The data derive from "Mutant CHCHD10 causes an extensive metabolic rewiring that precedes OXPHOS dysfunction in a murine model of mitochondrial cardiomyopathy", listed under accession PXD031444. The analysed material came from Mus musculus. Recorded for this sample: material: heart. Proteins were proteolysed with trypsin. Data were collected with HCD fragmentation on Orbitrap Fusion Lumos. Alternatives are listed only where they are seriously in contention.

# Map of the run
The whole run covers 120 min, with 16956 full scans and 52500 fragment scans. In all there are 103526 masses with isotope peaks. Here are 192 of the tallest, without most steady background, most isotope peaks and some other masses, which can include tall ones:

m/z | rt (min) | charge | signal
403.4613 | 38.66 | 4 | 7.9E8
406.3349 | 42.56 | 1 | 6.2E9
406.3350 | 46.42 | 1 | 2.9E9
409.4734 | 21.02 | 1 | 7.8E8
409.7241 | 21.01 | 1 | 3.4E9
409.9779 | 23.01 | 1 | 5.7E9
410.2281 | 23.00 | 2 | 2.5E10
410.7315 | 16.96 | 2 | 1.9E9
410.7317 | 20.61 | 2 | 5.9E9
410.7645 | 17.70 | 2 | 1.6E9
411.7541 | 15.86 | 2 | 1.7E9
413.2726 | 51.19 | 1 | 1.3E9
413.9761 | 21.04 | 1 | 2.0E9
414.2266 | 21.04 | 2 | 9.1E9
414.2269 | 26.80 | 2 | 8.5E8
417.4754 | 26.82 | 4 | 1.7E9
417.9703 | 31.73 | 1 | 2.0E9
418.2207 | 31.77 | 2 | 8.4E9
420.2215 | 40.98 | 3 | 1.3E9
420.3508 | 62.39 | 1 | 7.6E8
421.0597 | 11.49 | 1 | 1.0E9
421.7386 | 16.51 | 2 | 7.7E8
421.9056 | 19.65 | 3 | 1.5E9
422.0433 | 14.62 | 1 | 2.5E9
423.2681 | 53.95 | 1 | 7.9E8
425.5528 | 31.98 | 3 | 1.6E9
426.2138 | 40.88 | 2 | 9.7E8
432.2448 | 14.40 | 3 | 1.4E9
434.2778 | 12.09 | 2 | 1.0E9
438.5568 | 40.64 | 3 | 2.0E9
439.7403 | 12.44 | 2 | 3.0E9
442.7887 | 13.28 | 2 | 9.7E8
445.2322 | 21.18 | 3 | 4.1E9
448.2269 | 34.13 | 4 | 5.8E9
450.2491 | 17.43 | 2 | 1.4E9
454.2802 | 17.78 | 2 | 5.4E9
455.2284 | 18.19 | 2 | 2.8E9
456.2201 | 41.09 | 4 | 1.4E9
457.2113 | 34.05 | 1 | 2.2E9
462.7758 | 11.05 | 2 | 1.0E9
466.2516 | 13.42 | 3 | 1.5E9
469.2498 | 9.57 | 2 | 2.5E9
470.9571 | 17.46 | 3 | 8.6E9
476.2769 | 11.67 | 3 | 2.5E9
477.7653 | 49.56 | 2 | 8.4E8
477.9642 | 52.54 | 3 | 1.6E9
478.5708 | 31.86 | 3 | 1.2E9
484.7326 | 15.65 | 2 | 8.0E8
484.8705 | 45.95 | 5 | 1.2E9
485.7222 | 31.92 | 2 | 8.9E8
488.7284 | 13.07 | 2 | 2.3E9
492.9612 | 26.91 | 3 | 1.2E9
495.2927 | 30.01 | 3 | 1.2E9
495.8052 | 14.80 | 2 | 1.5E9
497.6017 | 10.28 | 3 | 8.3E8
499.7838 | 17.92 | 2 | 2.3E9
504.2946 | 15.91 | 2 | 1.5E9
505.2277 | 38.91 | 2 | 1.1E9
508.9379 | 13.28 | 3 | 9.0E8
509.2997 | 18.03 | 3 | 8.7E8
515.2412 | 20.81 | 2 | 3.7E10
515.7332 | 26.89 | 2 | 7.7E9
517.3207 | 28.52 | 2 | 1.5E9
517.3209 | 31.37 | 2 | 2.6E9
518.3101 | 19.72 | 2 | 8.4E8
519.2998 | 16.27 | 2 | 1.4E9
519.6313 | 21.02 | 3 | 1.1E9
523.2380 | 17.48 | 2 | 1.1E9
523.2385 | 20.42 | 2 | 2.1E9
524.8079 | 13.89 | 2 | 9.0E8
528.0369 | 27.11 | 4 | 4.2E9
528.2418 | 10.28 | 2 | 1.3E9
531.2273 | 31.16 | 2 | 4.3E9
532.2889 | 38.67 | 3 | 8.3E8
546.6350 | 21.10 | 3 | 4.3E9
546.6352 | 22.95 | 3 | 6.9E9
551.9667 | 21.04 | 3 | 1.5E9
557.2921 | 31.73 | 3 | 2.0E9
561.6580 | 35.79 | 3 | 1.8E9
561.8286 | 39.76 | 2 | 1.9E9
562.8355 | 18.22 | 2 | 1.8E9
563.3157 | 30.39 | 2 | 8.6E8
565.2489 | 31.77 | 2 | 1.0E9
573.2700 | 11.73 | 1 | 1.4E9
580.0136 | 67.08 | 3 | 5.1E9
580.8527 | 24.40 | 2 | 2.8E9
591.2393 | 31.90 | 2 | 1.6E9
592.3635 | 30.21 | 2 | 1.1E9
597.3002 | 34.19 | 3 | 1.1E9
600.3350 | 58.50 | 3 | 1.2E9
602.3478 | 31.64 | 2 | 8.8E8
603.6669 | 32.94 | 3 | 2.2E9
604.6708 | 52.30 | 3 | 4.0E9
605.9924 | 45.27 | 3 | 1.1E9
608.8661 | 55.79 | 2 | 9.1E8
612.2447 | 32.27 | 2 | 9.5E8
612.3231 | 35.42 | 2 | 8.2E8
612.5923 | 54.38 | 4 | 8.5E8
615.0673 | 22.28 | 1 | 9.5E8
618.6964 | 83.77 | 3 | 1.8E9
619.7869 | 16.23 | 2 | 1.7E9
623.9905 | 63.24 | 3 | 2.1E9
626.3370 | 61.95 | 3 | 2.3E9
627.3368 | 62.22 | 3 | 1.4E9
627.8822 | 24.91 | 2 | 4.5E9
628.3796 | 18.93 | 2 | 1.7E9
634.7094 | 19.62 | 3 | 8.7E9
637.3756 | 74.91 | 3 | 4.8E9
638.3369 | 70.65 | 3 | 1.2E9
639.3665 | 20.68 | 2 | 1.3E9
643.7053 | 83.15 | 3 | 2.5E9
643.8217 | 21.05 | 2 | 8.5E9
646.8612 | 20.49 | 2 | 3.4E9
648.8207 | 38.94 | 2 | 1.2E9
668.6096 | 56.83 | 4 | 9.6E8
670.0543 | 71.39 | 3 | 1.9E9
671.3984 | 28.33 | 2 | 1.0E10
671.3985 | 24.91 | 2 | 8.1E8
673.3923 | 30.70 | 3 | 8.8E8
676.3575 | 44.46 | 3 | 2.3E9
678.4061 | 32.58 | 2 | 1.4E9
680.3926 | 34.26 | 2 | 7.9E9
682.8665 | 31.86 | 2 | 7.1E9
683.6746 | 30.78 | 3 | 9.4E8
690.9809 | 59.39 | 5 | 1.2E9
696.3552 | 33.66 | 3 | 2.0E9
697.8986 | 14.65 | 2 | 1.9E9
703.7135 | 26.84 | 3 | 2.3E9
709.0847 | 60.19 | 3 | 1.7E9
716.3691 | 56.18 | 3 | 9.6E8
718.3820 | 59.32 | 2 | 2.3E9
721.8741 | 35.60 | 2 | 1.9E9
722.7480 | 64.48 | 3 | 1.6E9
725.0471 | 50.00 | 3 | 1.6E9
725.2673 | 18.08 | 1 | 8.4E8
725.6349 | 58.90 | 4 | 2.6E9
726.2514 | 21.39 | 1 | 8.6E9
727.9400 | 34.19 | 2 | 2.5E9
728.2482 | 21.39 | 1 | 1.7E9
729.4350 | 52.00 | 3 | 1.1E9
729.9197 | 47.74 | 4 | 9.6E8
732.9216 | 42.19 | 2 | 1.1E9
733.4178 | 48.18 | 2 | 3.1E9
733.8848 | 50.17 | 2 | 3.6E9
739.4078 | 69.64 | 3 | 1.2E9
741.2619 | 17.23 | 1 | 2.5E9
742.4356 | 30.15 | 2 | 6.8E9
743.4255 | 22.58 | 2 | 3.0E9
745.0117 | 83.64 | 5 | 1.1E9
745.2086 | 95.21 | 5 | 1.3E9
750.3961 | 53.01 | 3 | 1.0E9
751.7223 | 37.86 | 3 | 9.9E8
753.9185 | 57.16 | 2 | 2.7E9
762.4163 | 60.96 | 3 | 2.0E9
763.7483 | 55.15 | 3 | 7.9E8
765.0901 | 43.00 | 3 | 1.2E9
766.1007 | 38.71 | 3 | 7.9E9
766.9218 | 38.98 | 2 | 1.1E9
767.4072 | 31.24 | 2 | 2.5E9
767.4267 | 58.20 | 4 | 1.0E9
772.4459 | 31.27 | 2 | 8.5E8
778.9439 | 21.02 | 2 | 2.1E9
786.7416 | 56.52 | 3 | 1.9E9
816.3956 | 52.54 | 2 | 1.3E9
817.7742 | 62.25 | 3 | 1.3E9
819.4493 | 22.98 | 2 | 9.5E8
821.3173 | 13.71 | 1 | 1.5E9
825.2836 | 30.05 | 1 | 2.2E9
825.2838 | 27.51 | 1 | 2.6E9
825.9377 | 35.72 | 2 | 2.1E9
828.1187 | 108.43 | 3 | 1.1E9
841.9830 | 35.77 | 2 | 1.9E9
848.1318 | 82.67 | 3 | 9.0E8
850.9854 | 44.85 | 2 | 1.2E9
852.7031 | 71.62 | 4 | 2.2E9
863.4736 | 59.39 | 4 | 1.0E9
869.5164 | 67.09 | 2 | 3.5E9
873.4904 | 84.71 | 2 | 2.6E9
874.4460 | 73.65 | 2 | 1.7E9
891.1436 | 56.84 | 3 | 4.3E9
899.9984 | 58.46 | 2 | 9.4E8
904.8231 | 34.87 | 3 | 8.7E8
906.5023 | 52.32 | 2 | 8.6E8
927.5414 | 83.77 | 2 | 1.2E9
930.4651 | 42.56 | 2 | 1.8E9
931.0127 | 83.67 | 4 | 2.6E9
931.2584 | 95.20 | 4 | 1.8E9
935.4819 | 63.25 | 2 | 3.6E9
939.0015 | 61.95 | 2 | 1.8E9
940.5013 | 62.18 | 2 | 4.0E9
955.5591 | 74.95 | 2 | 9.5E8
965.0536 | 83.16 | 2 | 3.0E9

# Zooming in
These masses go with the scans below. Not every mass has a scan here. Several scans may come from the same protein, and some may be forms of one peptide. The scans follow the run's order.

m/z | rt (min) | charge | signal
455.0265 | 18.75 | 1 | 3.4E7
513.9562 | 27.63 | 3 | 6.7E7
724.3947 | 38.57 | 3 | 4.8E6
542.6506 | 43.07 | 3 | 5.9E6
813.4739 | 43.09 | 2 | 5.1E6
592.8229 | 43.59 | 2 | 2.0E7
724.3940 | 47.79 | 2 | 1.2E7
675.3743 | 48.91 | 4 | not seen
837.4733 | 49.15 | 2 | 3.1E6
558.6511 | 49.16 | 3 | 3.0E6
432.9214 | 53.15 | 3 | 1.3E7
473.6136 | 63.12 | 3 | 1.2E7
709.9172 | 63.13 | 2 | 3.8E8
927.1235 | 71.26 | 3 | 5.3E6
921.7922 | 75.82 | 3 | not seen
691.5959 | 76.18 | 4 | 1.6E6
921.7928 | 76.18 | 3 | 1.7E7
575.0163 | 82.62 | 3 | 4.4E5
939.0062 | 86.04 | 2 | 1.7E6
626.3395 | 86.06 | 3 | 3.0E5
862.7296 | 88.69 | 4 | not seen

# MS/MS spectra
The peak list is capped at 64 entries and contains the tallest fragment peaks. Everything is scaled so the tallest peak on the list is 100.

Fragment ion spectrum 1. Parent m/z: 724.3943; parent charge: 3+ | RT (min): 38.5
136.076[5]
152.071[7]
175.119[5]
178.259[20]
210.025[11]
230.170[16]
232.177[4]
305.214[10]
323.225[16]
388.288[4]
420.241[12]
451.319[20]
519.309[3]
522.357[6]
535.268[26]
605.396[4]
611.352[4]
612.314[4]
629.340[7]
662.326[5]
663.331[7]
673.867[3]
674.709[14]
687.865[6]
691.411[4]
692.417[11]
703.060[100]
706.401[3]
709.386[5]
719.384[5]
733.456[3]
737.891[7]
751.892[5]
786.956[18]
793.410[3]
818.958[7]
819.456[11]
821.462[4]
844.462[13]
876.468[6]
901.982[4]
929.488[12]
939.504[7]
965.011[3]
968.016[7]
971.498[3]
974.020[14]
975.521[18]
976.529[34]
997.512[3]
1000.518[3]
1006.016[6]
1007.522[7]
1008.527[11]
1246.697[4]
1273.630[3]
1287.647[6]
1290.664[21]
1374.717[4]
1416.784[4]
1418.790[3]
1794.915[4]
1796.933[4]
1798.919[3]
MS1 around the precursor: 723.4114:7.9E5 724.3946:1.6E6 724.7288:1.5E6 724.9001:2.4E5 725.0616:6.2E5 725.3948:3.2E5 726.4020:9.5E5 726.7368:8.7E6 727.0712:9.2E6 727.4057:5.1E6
ID: [TMTpro]-DN[Deamidated]GIRPSSLEQM[Oxidation]AK[TMTpro]
Confidence: likely
From: Trifunctional enzyme subunit beta, mitochondrial (Hadhb, Q99JY0), if the peptide is right
Explained peaks:
136.076[5] <?>
152.071[7] <?>
175.119[5] <?>
178.259[20] <?>
210.025[11] <?>
230.170[16] <?>
232.177[4] <?>
305.214[10] <whole tag>
323.225[16] <?>
388.288[4] <?>
420.241[12] <b1>
451.319[20] <y1>
519.309[3] <?>
522.357[6] <y2>
535.268[26] <b2>
605.396[4] <y3-CH4SO>
611.352[4] <?>
612.314[4] <?>
629.340[7] <?>
662.326[5] <?>
663.331[7] <?>
673.867[3] <?>
674.709[14] <?>
687.865[6] <b10++>
691.411[4] <?>
692.417[11] <?>
703.060[100] <precursor-CH4SO+++>
706.401[3] <?>
709.386[5] <?>
719.384[5] <?>
733.456[3] <y4-CH4SO>
737.891[7] <?>
751.892[5] <b11++>
786.956[18] <y12-CH4SO++>
793.410[3] <?>
818.958[7] <y12++>
819.456[11] <y12++ iso1>
821.462[4] <?>
844.462[13] <?>
876.468[6] <y13++>
901.982[4] <?>
929.488[12] <?>
939.504[7] <?>
965.011[3] <?>
968.016[7] <?>
971.498[3] <?>
974.020[14] <?>
975.521[18] <?>
976.529[34] <?>
997.512[3] <?>
1000.518[3] <?>
1006.016[6] <?>
1007.522[7] <?>
1008.527[11] <?>
1246.697[4] <y9-CH4SO>
1273.630[3] <?>
1287.647[6] <?>
1290.664[21] <?>
1374.717[4] <b10>
1416.784[4] <?>
1418.790[3] <?>
1794.915[4] <?>
1796.933[4] <?>
1798.919[3] <?>

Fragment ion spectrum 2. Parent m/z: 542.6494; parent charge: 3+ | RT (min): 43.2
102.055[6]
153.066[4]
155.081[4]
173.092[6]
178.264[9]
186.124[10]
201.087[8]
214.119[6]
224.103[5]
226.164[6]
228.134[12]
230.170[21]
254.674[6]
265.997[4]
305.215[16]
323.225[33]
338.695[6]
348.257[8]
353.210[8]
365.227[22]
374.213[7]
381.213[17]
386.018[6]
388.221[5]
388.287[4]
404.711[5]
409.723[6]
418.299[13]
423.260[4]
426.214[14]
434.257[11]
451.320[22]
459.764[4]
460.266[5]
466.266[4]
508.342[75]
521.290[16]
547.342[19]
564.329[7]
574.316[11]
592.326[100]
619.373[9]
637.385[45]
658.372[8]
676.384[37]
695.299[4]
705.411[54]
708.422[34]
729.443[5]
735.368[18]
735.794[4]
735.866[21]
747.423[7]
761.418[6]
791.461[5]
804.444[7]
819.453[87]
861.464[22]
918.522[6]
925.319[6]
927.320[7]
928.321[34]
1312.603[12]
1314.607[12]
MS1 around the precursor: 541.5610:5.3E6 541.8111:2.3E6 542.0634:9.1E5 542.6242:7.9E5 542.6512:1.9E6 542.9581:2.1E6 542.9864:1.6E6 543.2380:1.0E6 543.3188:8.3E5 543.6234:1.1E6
ID: [TMTpro]-ESAINVAEGK[TMTpro]
Confidence: confident
From: Stomatin-like protein 2, mitochondrial (Stoml2, Q99JB2)
Explained peaks:
102.055[6] <E immonium>
153.066[4] <?>
155.081[4] <?>
173.092[6] <int. AE-CO>
178.264[9] <?>
186.124[10] <int. NV-CO>
201.087[8] <int. AE>
214.119[6] <int. NV>
224.103[5] <?>
226.164[6] <y1++>
228.134[12] <int. IN>
230.170[21] <?>
254.674[6] <y2++>
265.997[4] <?>
305.215[16] <whole tag>
323.225[33] <?>
338.695[6] <?>
348.257[8] <?>
353.210[8] <?>
365.227[22] <?>
374.213[7] <?>
381.213[17] <?>
386.018[6] <?>
388.221[5] <?>
388.287[4] <?>
404.711[5] <?>
409.723[6] <?>
418.299[13] <?>
423.260[4] <?>
426.214[14] <?>
434.257[11] <b1>
451.320[22] <y1>
459.764[4] <?>
460.266[5] <?>
466.266[4] <?>
508.342[75] <y2>
521.290[16] <b2>
547.342[19] <?>
564.329[7] <a3>
574.316[11] <b3-H2O>
592.326[100] <b3>
619.373[9] <y3-H2O>
637.385[45] <y3>
658.372[8] <?>
676.384[37] <?>
695.299[4] <?>
705.411[54] <b4>
708.422[34] <y4>
729.443[5] <?>
735.368[18] <?>
735.794[4] <?>
735.866[21] <?>
747.423[7] <?>
761.418[6] <?>
791.461[5] <a5>
804.444[7] <?>
819.453[87] <b5>
861.464[22] <?>
918.522[6] <b6>
925.319[6] <?>
927.320[7] <?>
928.321[34] <?>
1312.603[12] <?>
1314.607[12] <?>

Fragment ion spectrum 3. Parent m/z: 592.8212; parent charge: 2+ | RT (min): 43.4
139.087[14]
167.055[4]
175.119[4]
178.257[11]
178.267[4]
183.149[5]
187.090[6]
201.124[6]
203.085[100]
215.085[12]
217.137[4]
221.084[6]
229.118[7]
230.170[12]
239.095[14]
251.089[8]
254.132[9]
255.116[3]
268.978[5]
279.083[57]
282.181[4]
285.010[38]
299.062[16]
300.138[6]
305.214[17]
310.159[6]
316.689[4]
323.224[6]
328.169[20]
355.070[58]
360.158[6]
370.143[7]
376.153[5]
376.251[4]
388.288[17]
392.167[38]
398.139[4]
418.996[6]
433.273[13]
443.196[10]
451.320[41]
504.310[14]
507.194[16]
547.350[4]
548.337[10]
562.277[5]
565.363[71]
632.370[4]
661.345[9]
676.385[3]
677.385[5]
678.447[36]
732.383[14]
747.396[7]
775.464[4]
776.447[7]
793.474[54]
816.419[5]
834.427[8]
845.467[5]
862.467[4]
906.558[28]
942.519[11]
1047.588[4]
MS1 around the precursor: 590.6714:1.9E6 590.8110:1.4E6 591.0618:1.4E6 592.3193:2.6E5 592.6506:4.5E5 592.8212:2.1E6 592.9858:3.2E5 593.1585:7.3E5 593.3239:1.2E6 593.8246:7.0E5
ID: M[Oxidation]MLDLNK[TMTpro]
Confidence: probable
Could also be: MM[Oxidation]LDLNK[TMTpro], unlikely
The fragments leave the site open.
From: Trifunctional enzyme subunit beta, mitochondrial (Hadhb, Q99JY0)
Explained peaks (top candidate):
139.087[14] <?>
167.055[4] <?>
175.119[4] <?>
178.257[11] <?>
178.267[4] <?>
183.149[5] <?>
187.090[6] <?>
201.124[6] <?>
203.085[100] <?>
215.085[12] <b2-CH4SO>
217.137[4] <?>
221.084[6] <?>
229.118[7] <?>
230.170[12] <?>
239.095[14] <?>
251.089[8] <a2>
254.132[9] <?>
255.116[3] <?>
268.978[5] <?>
279.083[57] <b2>
282.181[4] <?>
285.010[38] <?>
299.062[16] <?>
300.138[6] <?>
305.214[17] <whole tag>
310.159[6] <?>
316.689[4] <?>
323.224[6] <?>
328.169[20] <b3-CH4SO>
355.070[58] <?>
360.158[6] <int. MLD>
370.143[7] <?>
376.153[5] <?>
376.251[4] <?>
388.288[17] <?>
392.167[38] <b3>
398.139[4] <?>
418.996[6] <?>
433.273[13] <?>
443.196[10] <b4-CH4SO>
451.320[41] <y1>
504.310[14] <?>
507.194[16] <b4>
547.350[4] <y2-H2O>
548.337[10] <y2-NH3>
562.277[5] <?>
565.363[71] <y2>
632.370[4] <?>
661.345[9] <?>
676.385[3] <?>
677.385[5] <?>
678.447[36] <y3>
732.383[14] <?>
747.396[7] <?>
775.464[4] <y4-H2O>
776.447[7] <y4-NH3>
793.474[54] <y4>
816.419[5] <?>
834.427[8] <?>
845.467[5] <?>
862.467[4] <?>
906.558[28] <y5>
942.519[11] <?>
1047.588[4] <?>

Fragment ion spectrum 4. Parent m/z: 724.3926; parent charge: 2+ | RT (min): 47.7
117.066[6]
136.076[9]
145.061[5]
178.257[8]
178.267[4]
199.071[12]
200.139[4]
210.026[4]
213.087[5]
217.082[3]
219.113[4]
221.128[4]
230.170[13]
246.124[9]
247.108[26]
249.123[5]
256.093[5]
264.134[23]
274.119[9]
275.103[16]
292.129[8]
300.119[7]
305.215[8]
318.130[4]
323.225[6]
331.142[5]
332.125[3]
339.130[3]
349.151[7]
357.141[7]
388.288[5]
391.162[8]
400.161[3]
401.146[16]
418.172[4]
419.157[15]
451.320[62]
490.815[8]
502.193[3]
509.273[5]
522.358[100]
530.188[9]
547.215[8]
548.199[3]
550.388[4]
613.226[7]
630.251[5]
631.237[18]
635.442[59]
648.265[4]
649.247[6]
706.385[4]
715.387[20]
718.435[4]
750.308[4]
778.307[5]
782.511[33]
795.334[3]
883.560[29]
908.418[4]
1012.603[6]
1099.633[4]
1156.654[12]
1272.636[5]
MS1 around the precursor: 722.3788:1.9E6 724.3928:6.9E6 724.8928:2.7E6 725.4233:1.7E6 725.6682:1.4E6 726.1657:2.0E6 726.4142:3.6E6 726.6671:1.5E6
ID: QYGSETFLAK[TMTpro]
Confidence: confident
From: T-complex protein 1 subunit theta (Cct8, P42932)
Explained peaks:
117.066[6] <int. GS-CO>
136.076[9] <Y immonium>
145.061[5] <int. GS>
178.257[8] <?>
178.267[4] <?>
199.071[12] <int. SE-H2O>
200.139[4] <?>
210.026[4] <?>
213.087[5] <?>
217.082[3] <int. SE>
219.113[4] <?>
221.128[4] <int. TF-CO>
230.170[13] <?>
246.124[9] <?>
247.108[26] <?>
249.123[5] <int. TF>
256.093[5] <?>
264.134[23] <a2>
274.119[9] <b2-H2O>
275.103[16] <b2-NH3>
292.129[8] <b2>
300.119[7] <int. SET-H2O>
305.215[8] <whole tag>
318.130[4] <int. SET>
323.225[6] <?>
331.142[5] <b3-H2O>
332.125[3] <b3-NH3>
339.130[3] <?>
349.151[7] <b3>
357.141[7] <?>
388.288[5] <?>
391.162[8] <?>
400.161[3] <?>
401.146[16] <?>
418.172[4] <b4-H2O>
419.157[15] <b4-NH3>
451.320[62] <y1>
490.815[8] <?>
502.193[3] <?>
509.273[5] <?>
522.358[100] <y2>
530.188[9] <?>
547.215[8] <b5-H2O>
548.199[3] <b5-NH3>
550.388[4] <?>
613.226[7] <?>
630.251[5] <?>
631.237[18] <?>
635.442[59] <y3>
648.265[4] <b6-H2O>
649.247[6] <b6-NH3>
706.385[4] <?>
715.387[20] <precursor-H2O++>
718.435[4] <?>
750.308[4] <?>
778.307[5] <?>
782.511[33] <y4>
795.334[3] <b7-H2O>
883.560[29] <y5>
908.418[4] <b8-H2O>
1012.603[6] <y6>
1099.633[4] <y7>
1156.654[12] <y8>
1272.636[5] <?>

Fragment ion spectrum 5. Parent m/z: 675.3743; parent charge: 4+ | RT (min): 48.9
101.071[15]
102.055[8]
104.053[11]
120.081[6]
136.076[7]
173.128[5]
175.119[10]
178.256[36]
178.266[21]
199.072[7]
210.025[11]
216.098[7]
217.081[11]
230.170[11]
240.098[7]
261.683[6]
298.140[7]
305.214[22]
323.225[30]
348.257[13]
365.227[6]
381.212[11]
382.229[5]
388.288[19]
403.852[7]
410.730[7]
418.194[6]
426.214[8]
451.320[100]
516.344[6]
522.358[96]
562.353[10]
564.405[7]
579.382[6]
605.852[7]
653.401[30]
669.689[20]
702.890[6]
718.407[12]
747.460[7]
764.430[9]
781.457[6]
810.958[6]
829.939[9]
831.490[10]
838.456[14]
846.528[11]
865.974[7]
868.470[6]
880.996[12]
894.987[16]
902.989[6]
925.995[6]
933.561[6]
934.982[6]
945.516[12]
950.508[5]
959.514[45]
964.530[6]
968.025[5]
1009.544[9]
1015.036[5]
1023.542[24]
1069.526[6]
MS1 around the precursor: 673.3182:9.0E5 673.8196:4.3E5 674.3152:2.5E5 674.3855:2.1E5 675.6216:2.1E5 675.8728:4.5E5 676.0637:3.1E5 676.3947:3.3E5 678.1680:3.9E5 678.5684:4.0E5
ID: DTVTK[TMTpro]DNGIRPSSLEQMAK[TMTpro]
Confidence: confident
From: Trifunctional enzyme subunit beta, mitochondrial (Hadhb, Q99JY0)
Explained peaks:
101.071[15] <Q immonium>
102.055[8] <E immonium>
104.053[11] <M immonium>
120.081[6] <?>
136.076[7] <?>
173.128[5] <?>
175.119[10] <?>
178.256[36] <?>
178.266[21] <?>
199.072[7] <b2-H2O>
210.025[11] <?>
216.098[7] <?>
217.081[11] <b2>
230.170[11] <?>
240.098[7] <?>
261.683[6] <y2++>
298.140[7] <b3-H2O>
305.214[22] <whole tag>
323.225[30] <?>
348.257[13] <?>
365.227[6] <?>
381.212[11] <?>
382.229[5] <?>
388.288[19] <?>
403.852[7] <?>
410.730[7] <?>
418.194[6] <?>
426.214[8] <?>
451.320[100] <y1>
516.344[6] <?>
522.358[96] <y2>
562.353[10] <?>
564.405[7] <?>
579.382[6] <?>
605.852[7] <?>
653.401[30] <y3>
669.689[20] <?>
702.890[6] <b10++>
718.407[12] <?>
747.460[7] <?>
764.430[9] <y4-NH3>
781.457[6] <y4>
810.958[6] <y12++>
829.939[9] <b13-NH3++>
831.490[10] <b5-H2O>
838.456[14] <b13++>
846.528[11] <?>
865.974[7] <?>
868.470[6] <?>
880.996[12] <?>
894.987[16] <b14++>
902.989[6] <?>
925.995[6] <?>
933.561[6] <?>
934.982[6] <?>
945.516[12] <?>
950.508[5] <b15-H2O++>
959.514[45] <b15++>
964.530[6] <b6>
968.025[5] <?>
1009.544[9] <?>
1015.036[5] <b16-NH3++>
1023.542[24] <b16++>
1069.526[6] <?>

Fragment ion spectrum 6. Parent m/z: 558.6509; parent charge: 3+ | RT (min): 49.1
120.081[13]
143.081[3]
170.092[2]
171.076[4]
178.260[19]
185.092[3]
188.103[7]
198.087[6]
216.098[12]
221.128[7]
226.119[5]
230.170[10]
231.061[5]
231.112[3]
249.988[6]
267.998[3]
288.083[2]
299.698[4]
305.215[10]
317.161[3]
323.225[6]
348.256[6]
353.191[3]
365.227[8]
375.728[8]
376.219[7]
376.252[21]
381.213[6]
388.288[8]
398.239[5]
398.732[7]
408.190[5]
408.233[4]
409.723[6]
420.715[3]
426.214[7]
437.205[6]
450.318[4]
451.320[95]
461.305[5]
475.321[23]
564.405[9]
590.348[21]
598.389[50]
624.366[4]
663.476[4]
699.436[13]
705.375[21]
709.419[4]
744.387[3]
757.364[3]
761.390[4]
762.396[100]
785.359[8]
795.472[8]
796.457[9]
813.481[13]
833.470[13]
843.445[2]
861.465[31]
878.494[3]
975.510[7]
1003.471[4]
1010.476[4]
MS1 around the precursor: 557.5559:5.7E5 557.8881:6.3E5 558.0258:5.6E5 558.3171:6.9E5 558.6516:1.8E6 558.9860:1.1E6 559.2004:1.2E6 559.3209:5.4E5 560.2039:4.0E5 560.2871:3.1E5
ID: [TMTpro]-AVDDGVNTFK[TMTpro]
Confidence: confident
From: T-complex protein 1 subunit theta (Cct8, P42932)
Explained peaks:
120.081[13] <F immonium>
143.081[3] <?>
170.092[2] <?>
171.076[4] <?>
178.260[19] <?>
185.092[3] <?>
188.103[7] <int. NT-CO>
198.087[6] <int. NT-H2O>
216.098[12] <int. NT>
221.128[7] <?>
226.119[5] <?>
230.170[10] <?>
231.061[5] <int. DD>
231.112[3] <?>
249.988[6] <?>
267.998[3] <?>
288.083[2] <int. DDG>
299.698[4] <y2++>
305.215[10] <whole tag>
317.161[3] <?>
323.225[6] <?>
348.256[6] <a1>
353.191[3] <?>
365.227[8] <?>
375.728[8] <?>
376.219[7] <?>
376.252[21] <b1>
381.213[6] <?>
388.288[8] <?>
398.239[5] <y4-H2O++>
398.732[7] <y4-NH3++>
408.190[5] <?>
408.233[4] <?>
409.723[6] <?>
420.715[3] <?>
426.214[7] <?>
437.205[6] <?>
450.318[4] <?>
451.320[95] <y1>
461.305[5] <?>
475.321[23] <b2>
564.405[9] <?>
590.348[21] <b3>
598.389[50] <y2>
624.366[4] <?>
663.476[4] <?>
699.436[13] <y3>
705.375[21] <b4>
709.419[4] <?>
744.387[3] <b5-H2O>
757.364[3] <?>
761.390[4] <?>
762.396[100] <b5>
785.359[8] <?>
795.472[8] <y4-H2O>
796.457[9] <y4-NH3>
813.481[13] <y4>
833.470[13] <a6>
843.445[2] <?>
861.465[31] <b6>
878.494[3] <?>
975.510[7] <b7>
1003.471[4] <?>
1010.476[4] <?>

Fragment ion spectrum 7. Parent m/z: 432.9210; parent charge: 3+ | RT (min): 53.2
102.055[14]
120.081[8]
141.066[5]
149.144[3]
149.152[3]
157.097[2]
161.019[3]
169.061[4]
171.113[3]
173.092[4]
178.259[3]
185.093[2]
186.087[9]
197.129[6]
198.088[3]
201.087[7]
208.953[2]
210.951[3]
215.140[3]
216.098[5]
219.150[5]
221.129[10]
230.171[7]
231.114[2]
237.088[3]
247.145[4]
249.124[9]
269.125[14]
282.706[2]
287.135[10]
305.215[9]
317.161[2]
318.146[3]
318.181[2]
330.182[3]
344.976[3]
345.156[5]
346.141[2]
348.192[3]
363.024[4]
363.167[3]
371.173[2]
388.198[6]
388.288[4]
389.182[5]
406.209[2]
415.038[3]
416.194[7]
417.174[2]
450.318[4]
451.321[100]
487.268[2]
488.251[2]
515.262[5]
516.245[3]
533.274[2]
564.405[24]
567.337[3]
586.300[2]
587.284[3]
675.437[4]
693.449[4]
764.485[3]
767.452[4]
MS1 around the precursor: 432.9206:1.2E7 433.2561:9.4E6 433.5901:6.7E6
ID: ANTFVAELK[TMTpro]
Confidence: confident
From: Malate dehydrogenase, mitochondrial (Mdh2, P08249)
Explained peaks:
102.055[14] <E immonium>
120.081[8] <F immonium>
141.066[5] <?>
149.144[3] <?>
149.152[3] <?>
157.097[2] <?>
161.019[3] <?>
169.061[4] <b2-NH3>
171.113[3] <int. VA>
173.092[4] <int. AE-CO>
178.259[3] <?>
185.093[2] <?>
186.087[9] <b2>
197.129[6] <?>
198.088[3] <int. NT-H2O>
201.087[7] <int. AE>
208.953[2] <?>
210.951[3] <?>
215.140[3] <?>
216.098[5] <int. NT>
219.150[5] <int. FV-CO>
221.129[10] <int. TF-CO>
230.171[7] <?>
231.114[2] <int. TF-H2O>
237.088[3] <?>
247.145[4] <int. FV>
249.124[9] <int. TF>
269.125[14] <b3-H2O>
282.706[2] <y2++>
287.135[10] <b3>
305.215[9] <whole tag>
317.161[2] <?>
318.146[3] <?>
318.181[2] <int. FVA>
330.182[3] <int. TFV-H2O>
344.976[3] <?>
345.156[5] <int. NTF-H2O>
346.141[2] <?>
348.192[3] <int. TFV>
363.024[4] <?>
363.167[3] <int. NTF>
371.173[2] <?>
388.198[6] <?>
388.288[4] <?>
389.182[5] <?>
406.209[2] <?>
415.038[3] <?>
416.194[7] <b4-H2O>
417.174[2] <b4-NH3>
450.318[4] <?>
451.321[100] <y1>
487.268[2] <?>
488.251[2] <?>
515.262[5] <b5-H2O>
516.245[3] <b5-NH3>
533.274[2] <b5>
564.405[24] <y2>
567.337[3] <?>
586.300[2] <b6-H2O>
587.284[3] <b6-NH3>
675.437[4] <y3-H2O>
693.449[4] <y3>
764.485[3] <y4>
767.452[4] <?>

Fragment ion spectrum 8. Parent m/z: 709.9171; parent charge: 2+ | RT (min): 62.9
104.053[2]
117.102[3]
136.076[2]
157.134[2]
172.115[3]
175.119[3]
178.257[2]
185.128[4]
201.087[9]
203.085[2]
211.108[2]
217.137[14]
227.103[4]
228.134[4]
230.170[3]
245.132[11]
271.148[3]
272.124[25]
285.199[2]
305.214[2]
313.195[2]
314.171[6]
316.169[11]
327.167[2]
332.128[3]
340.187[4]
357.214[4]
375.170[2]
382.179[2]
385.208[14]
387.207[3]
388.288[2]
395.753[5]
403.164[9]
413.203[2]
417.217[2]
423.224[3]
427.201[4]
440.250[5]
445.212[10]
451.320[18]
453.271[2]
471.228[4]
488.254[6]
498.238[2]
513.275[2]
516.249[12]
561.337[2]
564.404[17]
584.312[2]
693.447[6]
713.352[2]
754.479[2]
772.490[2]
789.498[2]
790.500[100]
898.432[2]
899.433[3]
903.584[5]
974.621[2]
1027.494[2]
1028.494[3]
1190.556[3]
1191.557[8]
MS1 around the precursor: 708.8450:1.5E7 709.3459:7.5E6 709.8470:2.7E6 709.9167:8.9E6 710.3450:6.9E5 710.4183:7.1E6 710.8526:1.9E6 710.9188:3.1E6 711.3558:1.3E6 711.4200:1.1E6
ID: MIAEAIPELK[TMTpro]
Confidence: confident
From: Malate dehydrogenase, mitochondrial (Mdh2, P08249)
Explained peaks:
104.053[2] <M immonium>
117.102[3] <?>
136.076[2] <?>
157.134[2] <int. IA-CO>
172.115[3] <?>
175.119[3] <?>
178.257[2] <?>
185.128[4] <int. IA>
201.087[9] <int. AE>
203.085[2] <?>
211.108[2] <?>
217.137[14] <a2>
227.103[4] <int. PE>
228.134[4] <?>
230.170[3] <?>
245.132[11] <b2>
271.148[3] <?>
272.124[25] <int. AEA>
285.199[2] <?>
305.214[2] <whole tag>
313.195[2] <?>
314.171[6] <int. IAE>
316.169[11] <b3>
327.167[2] <?>
332.128[3] <?>
340.187[4] <int. IPE>
357.214[4] <?>
375.170[2] <?>
382.179[2] <?>
385.208[14] <int. IAEA>
387.207[3] <?>
388.288[2] <?>
395.753[5] <?>
403.164[9] <?>
413.203[2] <?>
417.217[2] <a4>
423.224[3] <?>
427.201[4] <b4-H2O>
440.250[5] <?>
445.212[10] <b4>
451.320[18] <y1>
453.271[2] <int. IPEL>
471.228[4] <?>
488.254[6] <a5>
498.238[2] <b5-H2O>
513.275[2] <?>
516.249[12] <b5>
561.337[2] <?>
564.404[17] <y2>
584.312[2] <?>
693.447[6] <y3>
713.352[2] <?>
754.479[2] <?>
772.490[2] <y4-H2O>
789.498[2] <?>
790.500[100] <y4>
898.432[2] <?>
899.433[3] <?>
903.584[5] <y5>
974.621[2] <y6>
1027.494[2] <?>
1028.494[3] <?>
1190.556[3] <?>
1191.557[8] <?>

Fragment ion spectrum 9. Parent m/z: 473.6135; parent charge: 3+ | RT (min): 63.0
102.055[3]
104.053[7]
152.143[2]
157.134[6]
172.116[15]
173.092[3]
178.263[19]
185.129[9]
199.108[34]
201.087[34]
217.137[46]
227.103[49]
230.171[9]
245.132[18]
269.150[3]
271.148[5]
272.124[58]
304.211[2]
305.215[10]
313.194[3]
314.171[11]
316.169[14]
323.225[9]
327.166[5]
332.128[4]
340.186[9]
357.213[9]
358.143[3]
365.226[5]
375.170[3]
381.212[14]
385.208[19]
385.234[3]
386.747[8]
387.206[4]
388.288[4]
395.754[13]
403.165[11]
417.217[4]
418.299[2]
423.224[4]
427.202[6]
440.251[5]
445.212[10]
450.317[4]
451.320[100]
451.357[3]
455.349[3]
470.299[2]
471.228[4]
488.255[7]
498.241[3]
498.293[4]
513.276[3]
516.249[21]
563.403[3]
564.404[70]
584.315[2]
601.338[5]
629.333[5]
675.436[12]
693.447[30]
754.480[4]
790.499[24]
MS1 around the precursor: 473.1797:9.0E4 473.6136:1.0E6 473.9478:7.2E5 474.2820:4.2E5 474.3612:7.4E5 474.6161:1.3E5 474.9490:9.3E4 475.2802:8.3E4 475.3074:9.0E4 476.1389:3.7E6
Same neutral mass as scan 8, in a different charge state and at about the same time. The peaks in common include that scan's b2, b3, b4, b5, y1, y2, y3 and y4.
ID: MIAEAIPELK[TMTpro]
Confidence: confident
From: Malate dehydrogenase, mitochondrial (Mdh2, P08249)
Explained peaks:
102.055[3] <E immonium>
104.053[7] <M immonium>
152.143[2] <?>
157.134[6] <int. IA-CO>
172.116[15] <?>
173.092[3] <int. AE-CO>
178.263[19] <?>
185.129[9] <int. IA>
199.108[34] <int. PE-CO>
201.087[34] <int. AE>
217.137[46] <a2>
227.103[49] <int. PE>
230.171[9] <?>
245.132[18] <b2>
269.150[3] <?>
271.148[5] <?>
272.124[58] <int. AEA>
304.211[2] <?>
305.215[10] <whole tag>
313.194[3] <?>
314.171[11] <int. IAE>
316.169[14] <b3>
323.225[9] <?>
327.166[5] <?>
332.128[4] <?>
340.186[9] <int. IPE>
357.213[9] <?>
358.143[3] <?>
365.226[5] <?>
375.170[3] <?>
381.212[14] <?>
385.208[19] <int. IAEA>
385.234[3] <?>
386.747[8] <y4-H2O++>
387.206[4] <?>
388.288[4] <?>
395.754[13] <y4++>
403.165[11] <?>
417.217[4] <a4>
418.299[2] <?>
423.224[4] <?>
427.202[6] <b4-H2O>
440.251[5] <?>
445.212[10] <b4>
450.317[4] <?>
451.320[100] <y1>
451.357[3] <?>
455.349[3] <?>
470.299[2] <?>
471.228[4] <?>
488.255[7] <a5>
498.241[3] <b5-H2O>
498.293[4] <?>
513.276[3] <?>
516.249[21] <b5>
563.403[3] <?>
564.404[70] <y2>
584.315[2] <?>
601.338[5] <a6>
629.333[5] <b6>
675.436[12] <y3-H2O>
693.447[30] <y3>
754.480[4] <?>
790.499[24] <y4>

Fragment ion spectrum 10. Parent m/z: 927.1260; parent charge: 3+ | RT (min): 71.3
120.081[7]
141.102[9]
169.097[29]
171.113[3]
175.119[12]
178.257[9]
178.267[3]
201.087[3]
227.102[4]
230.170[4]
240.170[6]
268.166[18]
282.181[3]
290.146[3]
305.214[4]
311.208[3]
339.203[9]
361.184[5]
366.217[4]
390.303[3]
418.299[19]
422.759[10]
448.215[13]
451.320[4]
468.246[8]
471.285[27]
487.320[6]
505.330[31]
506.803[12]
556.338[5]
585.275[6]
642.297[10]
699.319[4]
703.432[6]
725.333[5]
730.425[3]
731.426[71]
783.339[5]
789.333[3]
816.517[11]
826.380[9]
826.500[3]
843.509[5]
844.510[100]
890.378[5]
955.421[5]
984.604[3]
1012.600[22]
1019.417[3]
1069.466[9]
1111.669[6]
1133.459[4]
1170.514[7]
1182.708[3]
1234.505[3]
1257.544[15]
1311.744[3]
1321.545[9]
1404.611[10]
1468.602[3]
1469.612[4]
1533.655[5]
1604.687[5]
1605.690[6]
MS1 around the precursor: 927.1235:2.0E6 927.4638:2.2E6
ID: [TMTpro]-LSPELPAVAEFSTNETM[Oxidation]GHSADR
Confidence: confident
From: Trifunctional enzyme subunit beta, mitochondrial (Hadhb, Q99JY0)
Explained peaks:
120.081[7] <F immonium>
141.102[9] <int. PA-CO>
169.097[29] <int. PA>
171.113[3] <int. AV>
175.119[12] <y1>
178.257[9] <?>
178.267[3] <?>
201.087[3] <int. AE>
227.102[4] <int. PE>
230.170[4] <?>
240.170[6] <?>
268.166[18] <int. PAV>
282.181[3] <int. LPA>
290.146[3] <y2>
305.214[4] <whole tag>
311.208[3] <?>
339.203[9] <int. PAVA>
361.184[5] <y3>
366.217[4] <?>
390.303[3] <a1>
418.299[19] <b1>
422.759[10] <?>
448.215[13] <y4>
451.320[4] <?>
468.246[8] <int. PAVAE>
471.285[27] <?>
487.320[6] <b2-H2O>
505.330[31] <b2>
506.803[12] <?>
556.338[5] <?>
585.275[6] <y5>
642.297[10] <y6>
699.319[4] <?>
703.432[6] <a4>
725.333[5] <y7-CH4SO>
730.425[3] <?>
731.426[71] <b4>
783.339[5] <?>
789.333[3] <y7>
816.517[11] <a5>
826.380[9] <y8-CH4SO>
826.500[3] <b5-H2O>
843.509[5] <?>
844.510[100] <b5>
890.378[5] <y8>
955.421[5] <y9-CH4SO>
984.604[3] <a7>
1012.600[22] <b7>
1019.417[3] <y9>
1069.466[9] <y10-CH4SO>
1111.669[6] <b8>
1133.459[4] <y10>
1170.514[7] <y11-CH4SO>
1182.708[3] <b9>
1234.505[3] <y11>
1257.544[15] <y12-CH4SO>
1311.744[3] <b10>
1321.545[9] <y12>
1404.611[10] <y13-CH4SO>
1468.602[3] <y13>
1469.612[4] <y13 iso1>
1533.655[5] <y14-CH4SO>
1604.687[5] <y15-CH4SO>
1605.690[6] <y15-CH4SO iso1>

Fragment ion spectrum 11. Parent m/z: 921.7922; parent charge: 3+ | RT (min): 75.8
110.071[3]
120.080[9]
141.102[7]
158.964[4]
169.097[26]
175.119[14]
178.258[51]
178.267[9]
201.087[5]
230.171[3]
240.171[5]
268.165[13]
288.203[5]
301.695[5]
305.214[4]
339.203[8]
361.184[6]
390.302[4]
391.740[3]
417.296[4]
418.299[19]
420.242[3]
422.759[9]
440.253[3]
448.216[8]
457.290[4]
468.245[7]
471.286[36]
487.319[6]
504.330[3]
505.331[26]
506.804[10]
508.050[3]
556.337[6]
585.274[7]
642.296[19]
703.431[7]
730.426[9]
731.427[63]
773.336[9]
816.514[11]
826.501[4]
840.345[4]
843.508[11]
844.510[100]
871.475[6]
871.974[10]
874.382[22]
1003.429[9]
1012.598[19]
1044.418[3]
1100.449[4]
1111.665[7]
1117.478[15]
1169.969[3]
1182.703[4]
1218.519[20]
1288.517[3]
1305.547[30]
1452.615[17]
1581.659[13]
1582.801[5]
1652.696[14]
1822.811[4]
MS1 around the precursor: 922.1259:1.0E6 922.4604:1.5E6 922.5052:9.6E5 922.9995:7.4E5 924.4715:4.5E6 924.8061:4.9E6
Relative to scan 10, the neutral mass is about 16.00 Da lighter. The peaks in common include that scan's b7, b8, b9, y1, y3, y4, y5 and y6. Moved by the same mass: that scan's y7 to 773.336, y8 to 874.382, y9 to 1003.429, y10 to 1117.478, y11 to 1218.519.
ID: [TMTpro]-LSPELPAVAEFSTNETMGHSADR
Confidence: confident
From: Trifunctional enzyme subunit beta, mitochondrial (Hadhb, Q99JY0)
Explained peaks:
110.071[3] <H immonium>
120.080[9] <F immonium>
141.102[7] <int. PA-CO>
158.964[4] <?>
169.097[26] <int. PA>
175.119[14] <y1>
178.258[51] <?>
178.267[9] <?>
201.087[5] <int. AE>
230.171[3] <?>
240.171[5] <?>
268.165[13] <int. PAV>
288.203[5] <?>
301.695[5] <?>
305.214[4] <whole tag>
339.203[8] <int. PAVA>
361.184[6] <y3>
390.302[4] <a1>
391.740[3] <?>
417.296[4] <?>
418.299[19] <b1>
420.242[3] <?>
422.759[9] <?>
440.253[3] <?>
448.216[8] <y4>
457.290[4] <?>
468.245[7] <int. PAVAE>
471.286[36] <?>
487.319[6] <b2-H2O>
504.330[3] <?>
505.331[26] <b2>
506.804[10] <?>
508.050[3] <?>
556.337[6] <?>
585.274[7] <y5>
642.296[19] <y6>
703.431[7] <a4>
730.426[9] <?>
731.427[63] <b4>
773.336[9] <y7>
816.514[11] <a5>
826.501[4] <b5-H2O>
840.345[4] <?>
843.508[11] <?>
844.510[100] <b5>
871.475[6] <?>
871.974[10] <?>
874.382[22] <y8>
1003.429[9] <y9>
1012.598[19] <b7>
1044.418[3] <?>
1100.449[4] <y10-NH3>
1111.665[7] <b8>
1117.478[15] <y10>
1169.969[3] <?>
1182.703[4] <b9>
1218.519[20] <y11>
1288.517[3] <y12-NH3>
1305.547[30] <y12>
1452.615[17] <y13>
1581.659[13] <y14>
1582.801[5] <?>
1652.696[14] <y15>
1822.811[4] <y17>

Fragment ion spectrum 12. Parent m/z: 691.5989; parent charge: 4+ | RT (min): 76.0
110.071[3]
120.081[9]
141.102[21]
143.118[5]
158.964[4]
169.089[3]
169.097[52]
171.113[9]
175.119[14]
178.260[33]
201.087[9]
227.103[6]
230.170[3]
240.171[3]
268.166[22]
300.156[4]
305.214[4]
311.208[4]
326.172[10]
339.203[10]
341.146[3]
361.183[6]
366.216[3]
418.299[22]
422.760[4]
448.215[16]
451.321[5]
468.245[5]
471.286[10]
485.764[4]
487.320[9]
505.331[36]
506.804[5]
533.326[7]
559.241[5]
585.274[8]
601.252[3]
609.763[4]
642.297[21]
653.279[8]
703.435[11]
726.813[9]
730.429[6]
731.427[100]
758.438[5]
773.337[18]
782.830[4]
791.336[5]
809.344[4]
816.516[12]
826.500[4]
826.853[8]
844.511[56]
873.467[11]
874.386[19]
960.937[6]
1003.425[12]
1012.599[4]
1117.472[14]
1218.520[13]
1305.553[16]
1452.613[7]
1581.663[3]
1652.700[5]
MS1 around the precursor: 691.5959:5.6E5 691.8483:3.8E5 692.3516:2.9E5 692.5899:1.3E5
The same neutral mass as scan 11, in a different charge state and at about the same time. Recurring here: that scan's y8, y9, y10, y11, y12, y13, y14 and y15.
ID: [TMTpro]-LSPELPAVAEFSTNETMGHSADR
Confidence: confident
From: Trifunctional enzyme subunit beta, mitochondrial (Hadhb, Q99JY0)
Explained peaks:
110.071[3] <H immonium>
120.081[9] <F immonium>
141.102[21] <int. PA-CO>
143.118[5] <int. AV-CO>
158.964[4] <?>
169.089[3] <?>
169.097[52] <int. PA>
171.113[9] <int. AV>
175.119[14] <y1>
178.260[33] <?>
201.087[9] <int. AE>
227.103[6] <int. PE>
230.170[3] <?>
240.171[3] <?>
268.166[22] <int. PAV>
300.156[4] <int. VAE>
305.214[4] <whole tag>
311.208[4] <?>
326.172[10] <?>
339.203[10] <int. PAVA>
341.146[3] <?>
361.183[6] <y3>
366.216[3] <?>
418.299[22] <b1>
422.760[4] <?>
448.215[16] <y4>
451.321[5] <?>
468.245[5] <int. PAVAE>
471.286[10] <?>
485.764[4] <?>
487.320[9] <b2-H2O>
505.331[36] <b2>
506.804[5] <?>
533.326[7] <?>
559.241[5] <y10++>
585.274[8] <y5>
601.252[3] <y11-NH3++>
609.763[4] <y11++>
642.297[21] <y6>
653.279[8] <y12++>
703.435[11] <a4>
726.813[9] <y13++>
730.429[6] <?>
731.427[100] <b4>
758.438[5] <?>
773.337[18] <y7>
782.830[4] <?>
791.336[5] <y14++>
809.344[4] <?>
816.516[12] <a5>
826.500[4] <b5-H2O>
826.853[8] <y15++>
844.511[56] <b5>
873.467[11] <?>
874.386[19] <y8>
960.937[6] <?>
1003.425[12] <y9>
1012.599[4] <b7>
1117.472[14] <y10>
1218.520[13] <y11>
1305.553[16] <y12>
1452.613[7] <y13>
1581.663[3] <y14>
1652.700[5] <y15>

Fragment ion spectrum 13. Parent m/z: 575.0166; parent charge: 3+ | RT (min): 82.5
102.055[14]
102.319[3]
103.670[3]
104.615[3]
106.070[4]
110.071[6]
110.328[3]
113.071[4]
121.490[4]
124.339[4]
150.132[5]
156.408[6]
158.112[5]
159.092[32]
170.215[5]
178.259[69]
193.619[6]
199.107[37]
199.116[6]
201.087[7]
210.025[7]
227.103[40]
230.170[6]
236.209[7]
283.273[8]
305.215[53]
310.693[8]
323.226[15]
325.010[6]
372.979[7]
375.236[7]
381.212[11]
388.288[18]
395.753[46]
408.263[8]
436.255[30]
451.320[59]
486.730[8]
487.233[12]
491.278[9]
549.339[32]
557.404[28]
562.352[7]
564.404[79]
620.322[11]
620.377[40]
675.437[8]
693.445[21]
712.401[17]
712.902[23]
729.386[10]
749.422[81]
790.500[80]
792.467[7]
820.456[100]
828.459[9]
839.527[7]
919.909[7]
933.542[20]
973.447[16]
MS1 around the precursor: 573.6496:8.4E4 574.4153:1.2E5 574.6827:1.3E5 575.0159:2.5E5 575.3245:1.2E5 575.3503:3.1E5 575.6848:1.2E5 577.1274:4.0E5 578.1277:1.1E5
Against scan 8, this peptide measures about 304.21 Da heavier. The peaks in common include that scan's y1, y2, y3 and y4. Shifted by that mass: that scan's b2 to 549.339, b3 to 620.377, b4 to 749.422, b5 to 820.456.
ID: [TMTpro]-MIAEAIPELK[TMTpro]
Confidence: confident
From: Malate dehydrogenase, mitochondrial (Mdh2, P08249)
Explained peaks:
102.055[14] <E immonium>
102.319[3] <?>
103.670[3] <?>
104.615[3] <?>
106.070[4] <?>
110.071[6] <?>
110.328[3] <?>
113.071[4] <?>
121.490[4] <?>
124.339[4] <?>
150.132[5] <?>
156.408[6] <?>
158.112[5] <?>
159.092[32] <?>
170.215[5] <?>
178.259[69] <?>
193.619[6] <?>
199.107[37] <int. PE-CO>
199.116[6] <?>
201.087[7] <int. AE>
210.025[7] <?>
227.103[40] <int. PE>
230.170[6] <?>
236.209[7] <?>
283.273[8] <?>
305.215[53] <whole tag>
310.693[8] <?>
323.226[15] <?>
325.010[6] <?>
372.979[7] <?>
375.236[7] <?>
381.212[11] <?>
388.288[18] <?>
395.753[46] <y4++>
408.263[8] <a1>
436.255[30] <b1>
451.320[59] <y1>
486.730[8] <?>
487.233[12] <?>
491.278[9] <?>
549.339[32] <b2>
557.404[28] <?>
562.352[7] <?>
564.404[79] <y2>
620.322[11] <?>
620.377[40] <b3>
675.437[8] <y3-H2O>
693.445[21] <y3>
712.401[17] <?>
712.902[23] <?>
729.386[10] <?>
749.422[81] <b4>
790.500[80] <y4>
792.467[7] <a5>
820.456[100] <b5>
828.459[9] <?>
839.527[7] <?>
919.909[7] <?>
933.542[20] <b6>
973.447[16] <?>

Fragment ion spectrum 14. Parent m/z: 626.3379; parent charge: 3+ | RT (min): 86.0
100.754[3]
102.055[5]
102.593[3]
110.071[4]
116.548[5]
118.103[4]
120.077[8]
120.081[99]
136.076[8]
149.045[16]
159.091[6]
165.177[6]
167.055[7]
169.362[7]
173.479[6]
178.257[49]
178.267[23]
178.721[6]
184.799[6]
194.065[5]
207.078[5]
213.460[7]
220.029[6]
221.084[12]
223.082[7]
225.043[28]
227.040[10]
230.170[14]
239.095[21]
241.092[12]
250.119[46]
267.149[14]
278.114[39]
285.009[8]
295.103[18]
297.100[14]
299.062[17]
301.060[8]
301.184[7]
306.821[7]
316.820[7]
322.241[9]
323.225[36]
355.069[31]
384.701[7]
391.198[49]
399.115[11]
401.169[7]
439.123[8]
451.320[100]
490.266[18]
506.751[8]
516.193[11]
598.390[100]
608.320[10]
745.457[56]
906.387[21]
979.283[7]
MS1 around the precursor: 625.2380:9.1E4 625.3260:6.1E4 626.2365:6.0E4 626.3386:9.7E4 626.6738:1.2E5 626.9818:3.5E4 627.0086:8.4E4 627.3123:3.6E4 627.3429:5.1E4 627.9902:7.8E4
ID: NYIVEDGDIIFFK[TMTpro]
Confidence: confident
From: Obg-like ATPase 1 (Ola1, Q9CZ30)
Explained peaks:
100.754[3] <?>
102.055[5] <E immonium>
102.593[3] <?>
110.071[4] <?>
116.548[5] <?>
118.103[4] <?>
120.077[8] <?>
120.081[99] <F immonium>
136.076[8] <Y immonium>
149.045[16] <?>
159.091[6] <?>
165.177[6] <?>
167.055[7] <?>
169.362[7] <?>
173.479[6] <?>
178.257[49] <?>
178.267[23] <?>
178.721[6] <?>
184.799[6] <?>
194.065[5] <?>
207.078[5] <?>
213.460[7] <?>
220.029[6] <?>
221.084[12] <?>
223.082[7] <?>
225.043[28] <?>
227.040[10] <?>
230.170[14] <?>
239.095[21] <?>
241.092[12] <?>
250.119[46] <a2>
267.149[14] <?>
278.114[39] <b2>
285.009[8] <?>
295.103[18] <?>
297.100[14] <?>
299.062[17] <?>
301.060[8] <?>
301.184[7] <?>
306.821[7] <?>
316.820[7] <?>
322.241[9] <?>
323.225[36] <?>
355.069[31] <?>
384.701[7] <?>
391.198[49] <b3>
399.115[11] <?>
401.169[7] <int. VEDG>
439.123[8] <?>
451.320[100] <y1>
490.266[18] <b4>
506.751[8] <?>
516.193[11] <?>
598.390[100] <y2>
608.320[10] <?>
745.457[56] <y3>
906.387[21] <b8>
979.283[7] <?>

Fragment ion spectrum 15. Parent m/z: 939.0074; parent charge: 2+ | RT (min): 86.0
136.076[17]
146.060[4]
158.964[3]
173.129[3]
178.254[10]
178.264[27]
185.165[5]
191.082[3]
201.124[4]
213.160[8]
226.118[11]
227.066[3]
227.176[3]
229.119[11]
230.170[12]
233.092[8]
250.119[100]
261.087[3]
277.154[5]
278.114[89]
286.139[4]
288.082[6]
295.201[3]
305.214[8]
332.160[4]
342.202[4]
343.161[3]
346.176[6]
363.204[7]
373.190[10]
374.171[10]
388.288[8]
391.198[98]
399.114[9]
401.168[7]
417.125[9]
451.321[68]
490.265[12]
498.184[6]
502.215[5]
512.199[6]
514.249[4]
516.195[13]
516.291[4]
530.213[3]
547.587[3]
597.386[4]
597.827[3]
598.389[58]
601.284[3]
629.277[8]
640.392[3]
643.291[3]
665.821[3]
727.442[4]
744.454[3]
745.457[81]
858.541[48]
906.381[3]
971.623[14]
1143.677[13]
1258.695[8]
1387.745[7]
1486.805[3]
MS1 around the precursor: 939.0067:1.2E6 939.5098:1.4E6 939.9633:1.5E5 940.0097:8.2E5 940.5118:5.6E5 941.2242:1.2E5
Same neutral mass as scan 14, in a different charge state and at about the same time. Shared peaks include that scan's b2, b3, b4, b8, y1, y2 and y3.
ID: NYIVEDGDIIFFK[TMTpro]
Confidence: confident
From: Obg-like ATPase 1 (Ola1, Q9CZ30)
Explained peaks:
136.076[17] <Y immonium>
146.060[4] <?>
158.964[3] <?>
173.129[3] <?>
178.254[10] <?>
178.264[27] <?>
185.165[5] <int. IV-CO>
191.082[3] <?>
201.124[4] <int. VE-CO>
213.160[8] <int. IV>
226.118[11] <?>
227.066[3] <?>
227.176[3] <int. II>
229.119[11] <int. VE>
230.170[12] <?>
233.092[8] <?>
250.119[100] <a2>
261.087[3] <b2-NH3>
277.154[5] <int. YI>
278.114[89] <b2>
286.139[4] <int. GDI>
288.082[6] <int. DGD>
295.201[3] <?>
305.214[8] <whole tag>
332.160[4] <?>
342.202[4] <int. IVE>
343.161[3] <?>
346.176[6] <?>
363.204[7] <a3>
373.190[10] <b3-H2O>
374.171[10] <b3-NH3>
388.288[8] <?>
391.198[98] <b3>
399.114[9] <?>
401.168[7] <int. VEDG>
417.125[9] <int. EDGD>
451.321[68] <y1>
490.265[12] <b4>
498.184[6] <?>
502.215[5] <?>
512.199[6] <?>
514.249[4] <?>
516.195[13] <?>
516.291[4] <?>
530.213[3] <?>
547.587[3] <?>
597.386[4] <?>
597.827[3] <?>
598.389[58] <y2>
601.284[3] <?>
629.277[8] <?>
640.392[3] <?>
643.291[3] <?>
665.821[3] <?>
727.442[4] <y3-H2O>
744.454[3] <?>
745.457[81] <y3>
858.541[48] <y4>
906.381[3] <b8>
971.623[14] <y5>
1143.677[13] <y7>
1258.695[8] <y8>
1387.745[7] <y9>
1486.805[3] <y10>

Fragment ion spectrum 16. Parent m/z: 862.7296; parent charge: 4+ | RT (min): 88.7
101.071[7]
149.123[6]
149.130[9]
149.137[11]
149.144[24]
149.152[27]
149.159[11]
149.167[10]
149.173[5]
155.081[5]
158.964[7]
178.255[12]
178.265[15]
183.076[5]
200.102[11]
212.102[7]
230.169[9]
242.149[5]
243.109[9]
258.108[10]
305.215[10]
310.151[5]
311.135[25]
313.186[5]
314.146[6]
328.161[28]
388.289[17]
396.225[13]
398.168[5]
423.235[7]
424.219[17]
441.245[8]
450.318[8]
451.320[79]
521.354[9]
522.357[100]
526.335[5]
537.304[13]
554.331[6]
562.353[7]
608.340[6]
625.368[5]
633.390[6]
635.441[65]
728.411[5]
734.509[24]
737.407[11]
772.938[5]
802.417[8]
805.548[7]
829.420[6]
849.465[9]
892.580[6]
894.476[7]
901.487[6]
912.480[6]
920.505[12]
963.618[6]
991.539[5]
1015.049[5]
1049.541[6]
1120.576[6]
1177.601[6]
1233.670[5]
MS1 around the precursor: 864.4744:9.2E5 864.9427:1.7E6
ID: QAQILASEAEK[TMTpro]AEQINQAAGEASAVLAK[TMTpro]
Confidence: confident
From: Stomatin-like protein 2, mitochondrial (Stoml2, Q99JB2)
Explained peaks:
101.071[7] <a1>
149.123[6] <?>
149.130[9] <?>
149.137[11] <?>
149.144[24] <?>
149.152[27] <?>
149.159[11] <?>
149.167[10] <?>
149.173[5] <?>
155.081[5] <?>
158.964[7] <?>
178.255[12] <?>
178.265[15] <?>
183.076[5] <b2-NH3>
200.102[11] <b2>
212.102[7] <?>
230.169[9] <?>
242.149[5] <int. QI>
243.109[9] <int. NQ>
258.108[10] <int. EQ>
305.215[10] <whole tag>
310.151[5] <b3-H2O>
311.135[25] <b3-NH3>
313.186[5] <int. AQI>
314.146[6] <int. NQA>
328.161[28] <b3>
388.289[17] <?>
396.225[13] <?>
398.168[5] <?>
423.235[7] <b4-H2O>
424.219[17] <b4-NH3>
441.245[8] <b4>
450.318[8] <?>
451.320[79] <y1>
521.354[9] <?>
522.357[100] <y2>
526.335[5] <a5>
537.304[13] <b5-NH3>
554.331[6] <b5>
562.353[7] <int. EK[TMTpro]>
608.340[6] <b6-NH3>
625.368[5] <b6>
633.390[6] <int. AEK[TMTpro]>
635.441[65] <y3>
728.411[5] <b11-H2O++>
734.509[24] <y4>
737.407[11] <?>
772.938[5] <b12++>
802.417[8] <?>
805.548[7] <y5>
829.420[6] <?>
849.465[9] <?>
892.580[6] <y6>
894.476[7] <b9-H2O>
901.487[6] <b14++>
912.480[6] <b9>
920.505[12] <?>
963.618[6] <y7>
991.539[5] <?>
1015.049[5] <b16++>
1049.541[6] <?>
1120.576[6] <?>
1177.601[6] <?>
1233.670[5] <?>

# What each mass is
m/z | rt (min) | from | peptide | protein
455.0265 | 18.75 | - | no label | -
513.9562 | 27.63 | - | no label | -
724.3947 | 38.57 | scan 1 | [TMTpro]-DN[Deamidated]GIRPSSLEQM[Oxidation]AK[TMTpro] (uncertain) | Hadhb, if the peptide is right
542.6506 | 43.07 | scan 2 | [TMTpro]-ESAINVAEGK[TMTpro] | Stoml2
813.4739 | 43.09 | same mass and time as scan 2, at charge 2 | [TMTpro]-ESAINVAEGK[TMTpro] | Stoml2
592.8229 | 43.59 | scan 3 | M[Oxidation]MLDLNK[TMTpro] (site uncertain) | Hadhb
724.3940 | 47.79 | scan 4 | QYGSETFLAK[TMTpro] | Cct8
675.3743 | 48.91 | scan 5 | DTVTK[TMTpro]DNGIRPSSLEQMAK[TMTpro] | Hadhb
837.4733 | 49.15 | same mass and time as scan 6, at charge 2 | [TMTpro]-AVDDGVNTFK[TMTpro] | Cct8
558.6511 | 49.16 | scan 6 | [TMTpro]-AVDDGVNTFK[TMTpro] | Cct8
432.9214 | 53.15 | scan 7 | ANTFVAELK[TMTpro] | Mdh2
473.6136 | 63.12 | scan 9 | MIAEAIPELK[TMTpro] | Mdh2
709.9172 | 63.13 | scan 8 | MIAEAIPELK[TMTpro] | Mdh2
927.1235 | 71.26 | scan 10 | [TMTpro]-LSPELPAVAEFSTNETM[Oxidation]GHSADR | Hadhb
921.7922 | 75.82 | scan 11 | [TMTpro]-LSPELPAVAEFSTNETMGHSADR | Hadhb
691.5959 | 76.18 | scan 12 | [TMTpro]-LSPELPAVAEFSTNETMGHSADR | Hadhb
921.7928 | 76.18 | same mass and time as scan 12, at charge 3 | [TMTpro]-LSPELPAVAEFSTNETMGHSADR | Hadhb
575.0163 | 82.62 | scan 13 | [TMTpro]-MIAEAIPELK[TMTpro] | Mdh2
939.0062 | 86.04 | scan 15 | NYIVEDGDIIFFK[TMTpro] | Ola1
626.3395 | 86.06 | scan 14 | NYIVEDGDIIFFK[TMTpro] | Ola1
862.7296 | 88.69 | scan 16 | QAQILASEAEK[TMTpro]AEQINQAAGEASAVLAK[TMTpro] | Stoml2

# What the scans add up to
- Scans 2 and 16: 2 peptides of Stomatin-like protein 2, mitochondrial (Stoml2, Q99JB2). These scans cover residues 212-221 and 223-250 of its 353 residues.
- Scans 3, 5, 10, 11 and 12: 3 peptides of Trifunctional enzyme subunit beta, mitochondrial (Hadhb, Q99JY0). These scans cover residues 183-189, 208-230 and 274-292 of its 475 residues. Scan 1 may belong here too.
- Scans 4 and 6: 2 peptides of T-complex protein 1 subunit theta (Cct8, P42932). These scans cover residues 172-181 and 391-400 of its 548 residues.
- Scans 7, 8, 9 and 13: 2 peptides of Malate dehydrogenase, mitochondrial (Mdh2, P08249). These scans cover residues 177-185 and 315-324 of its 338 residues.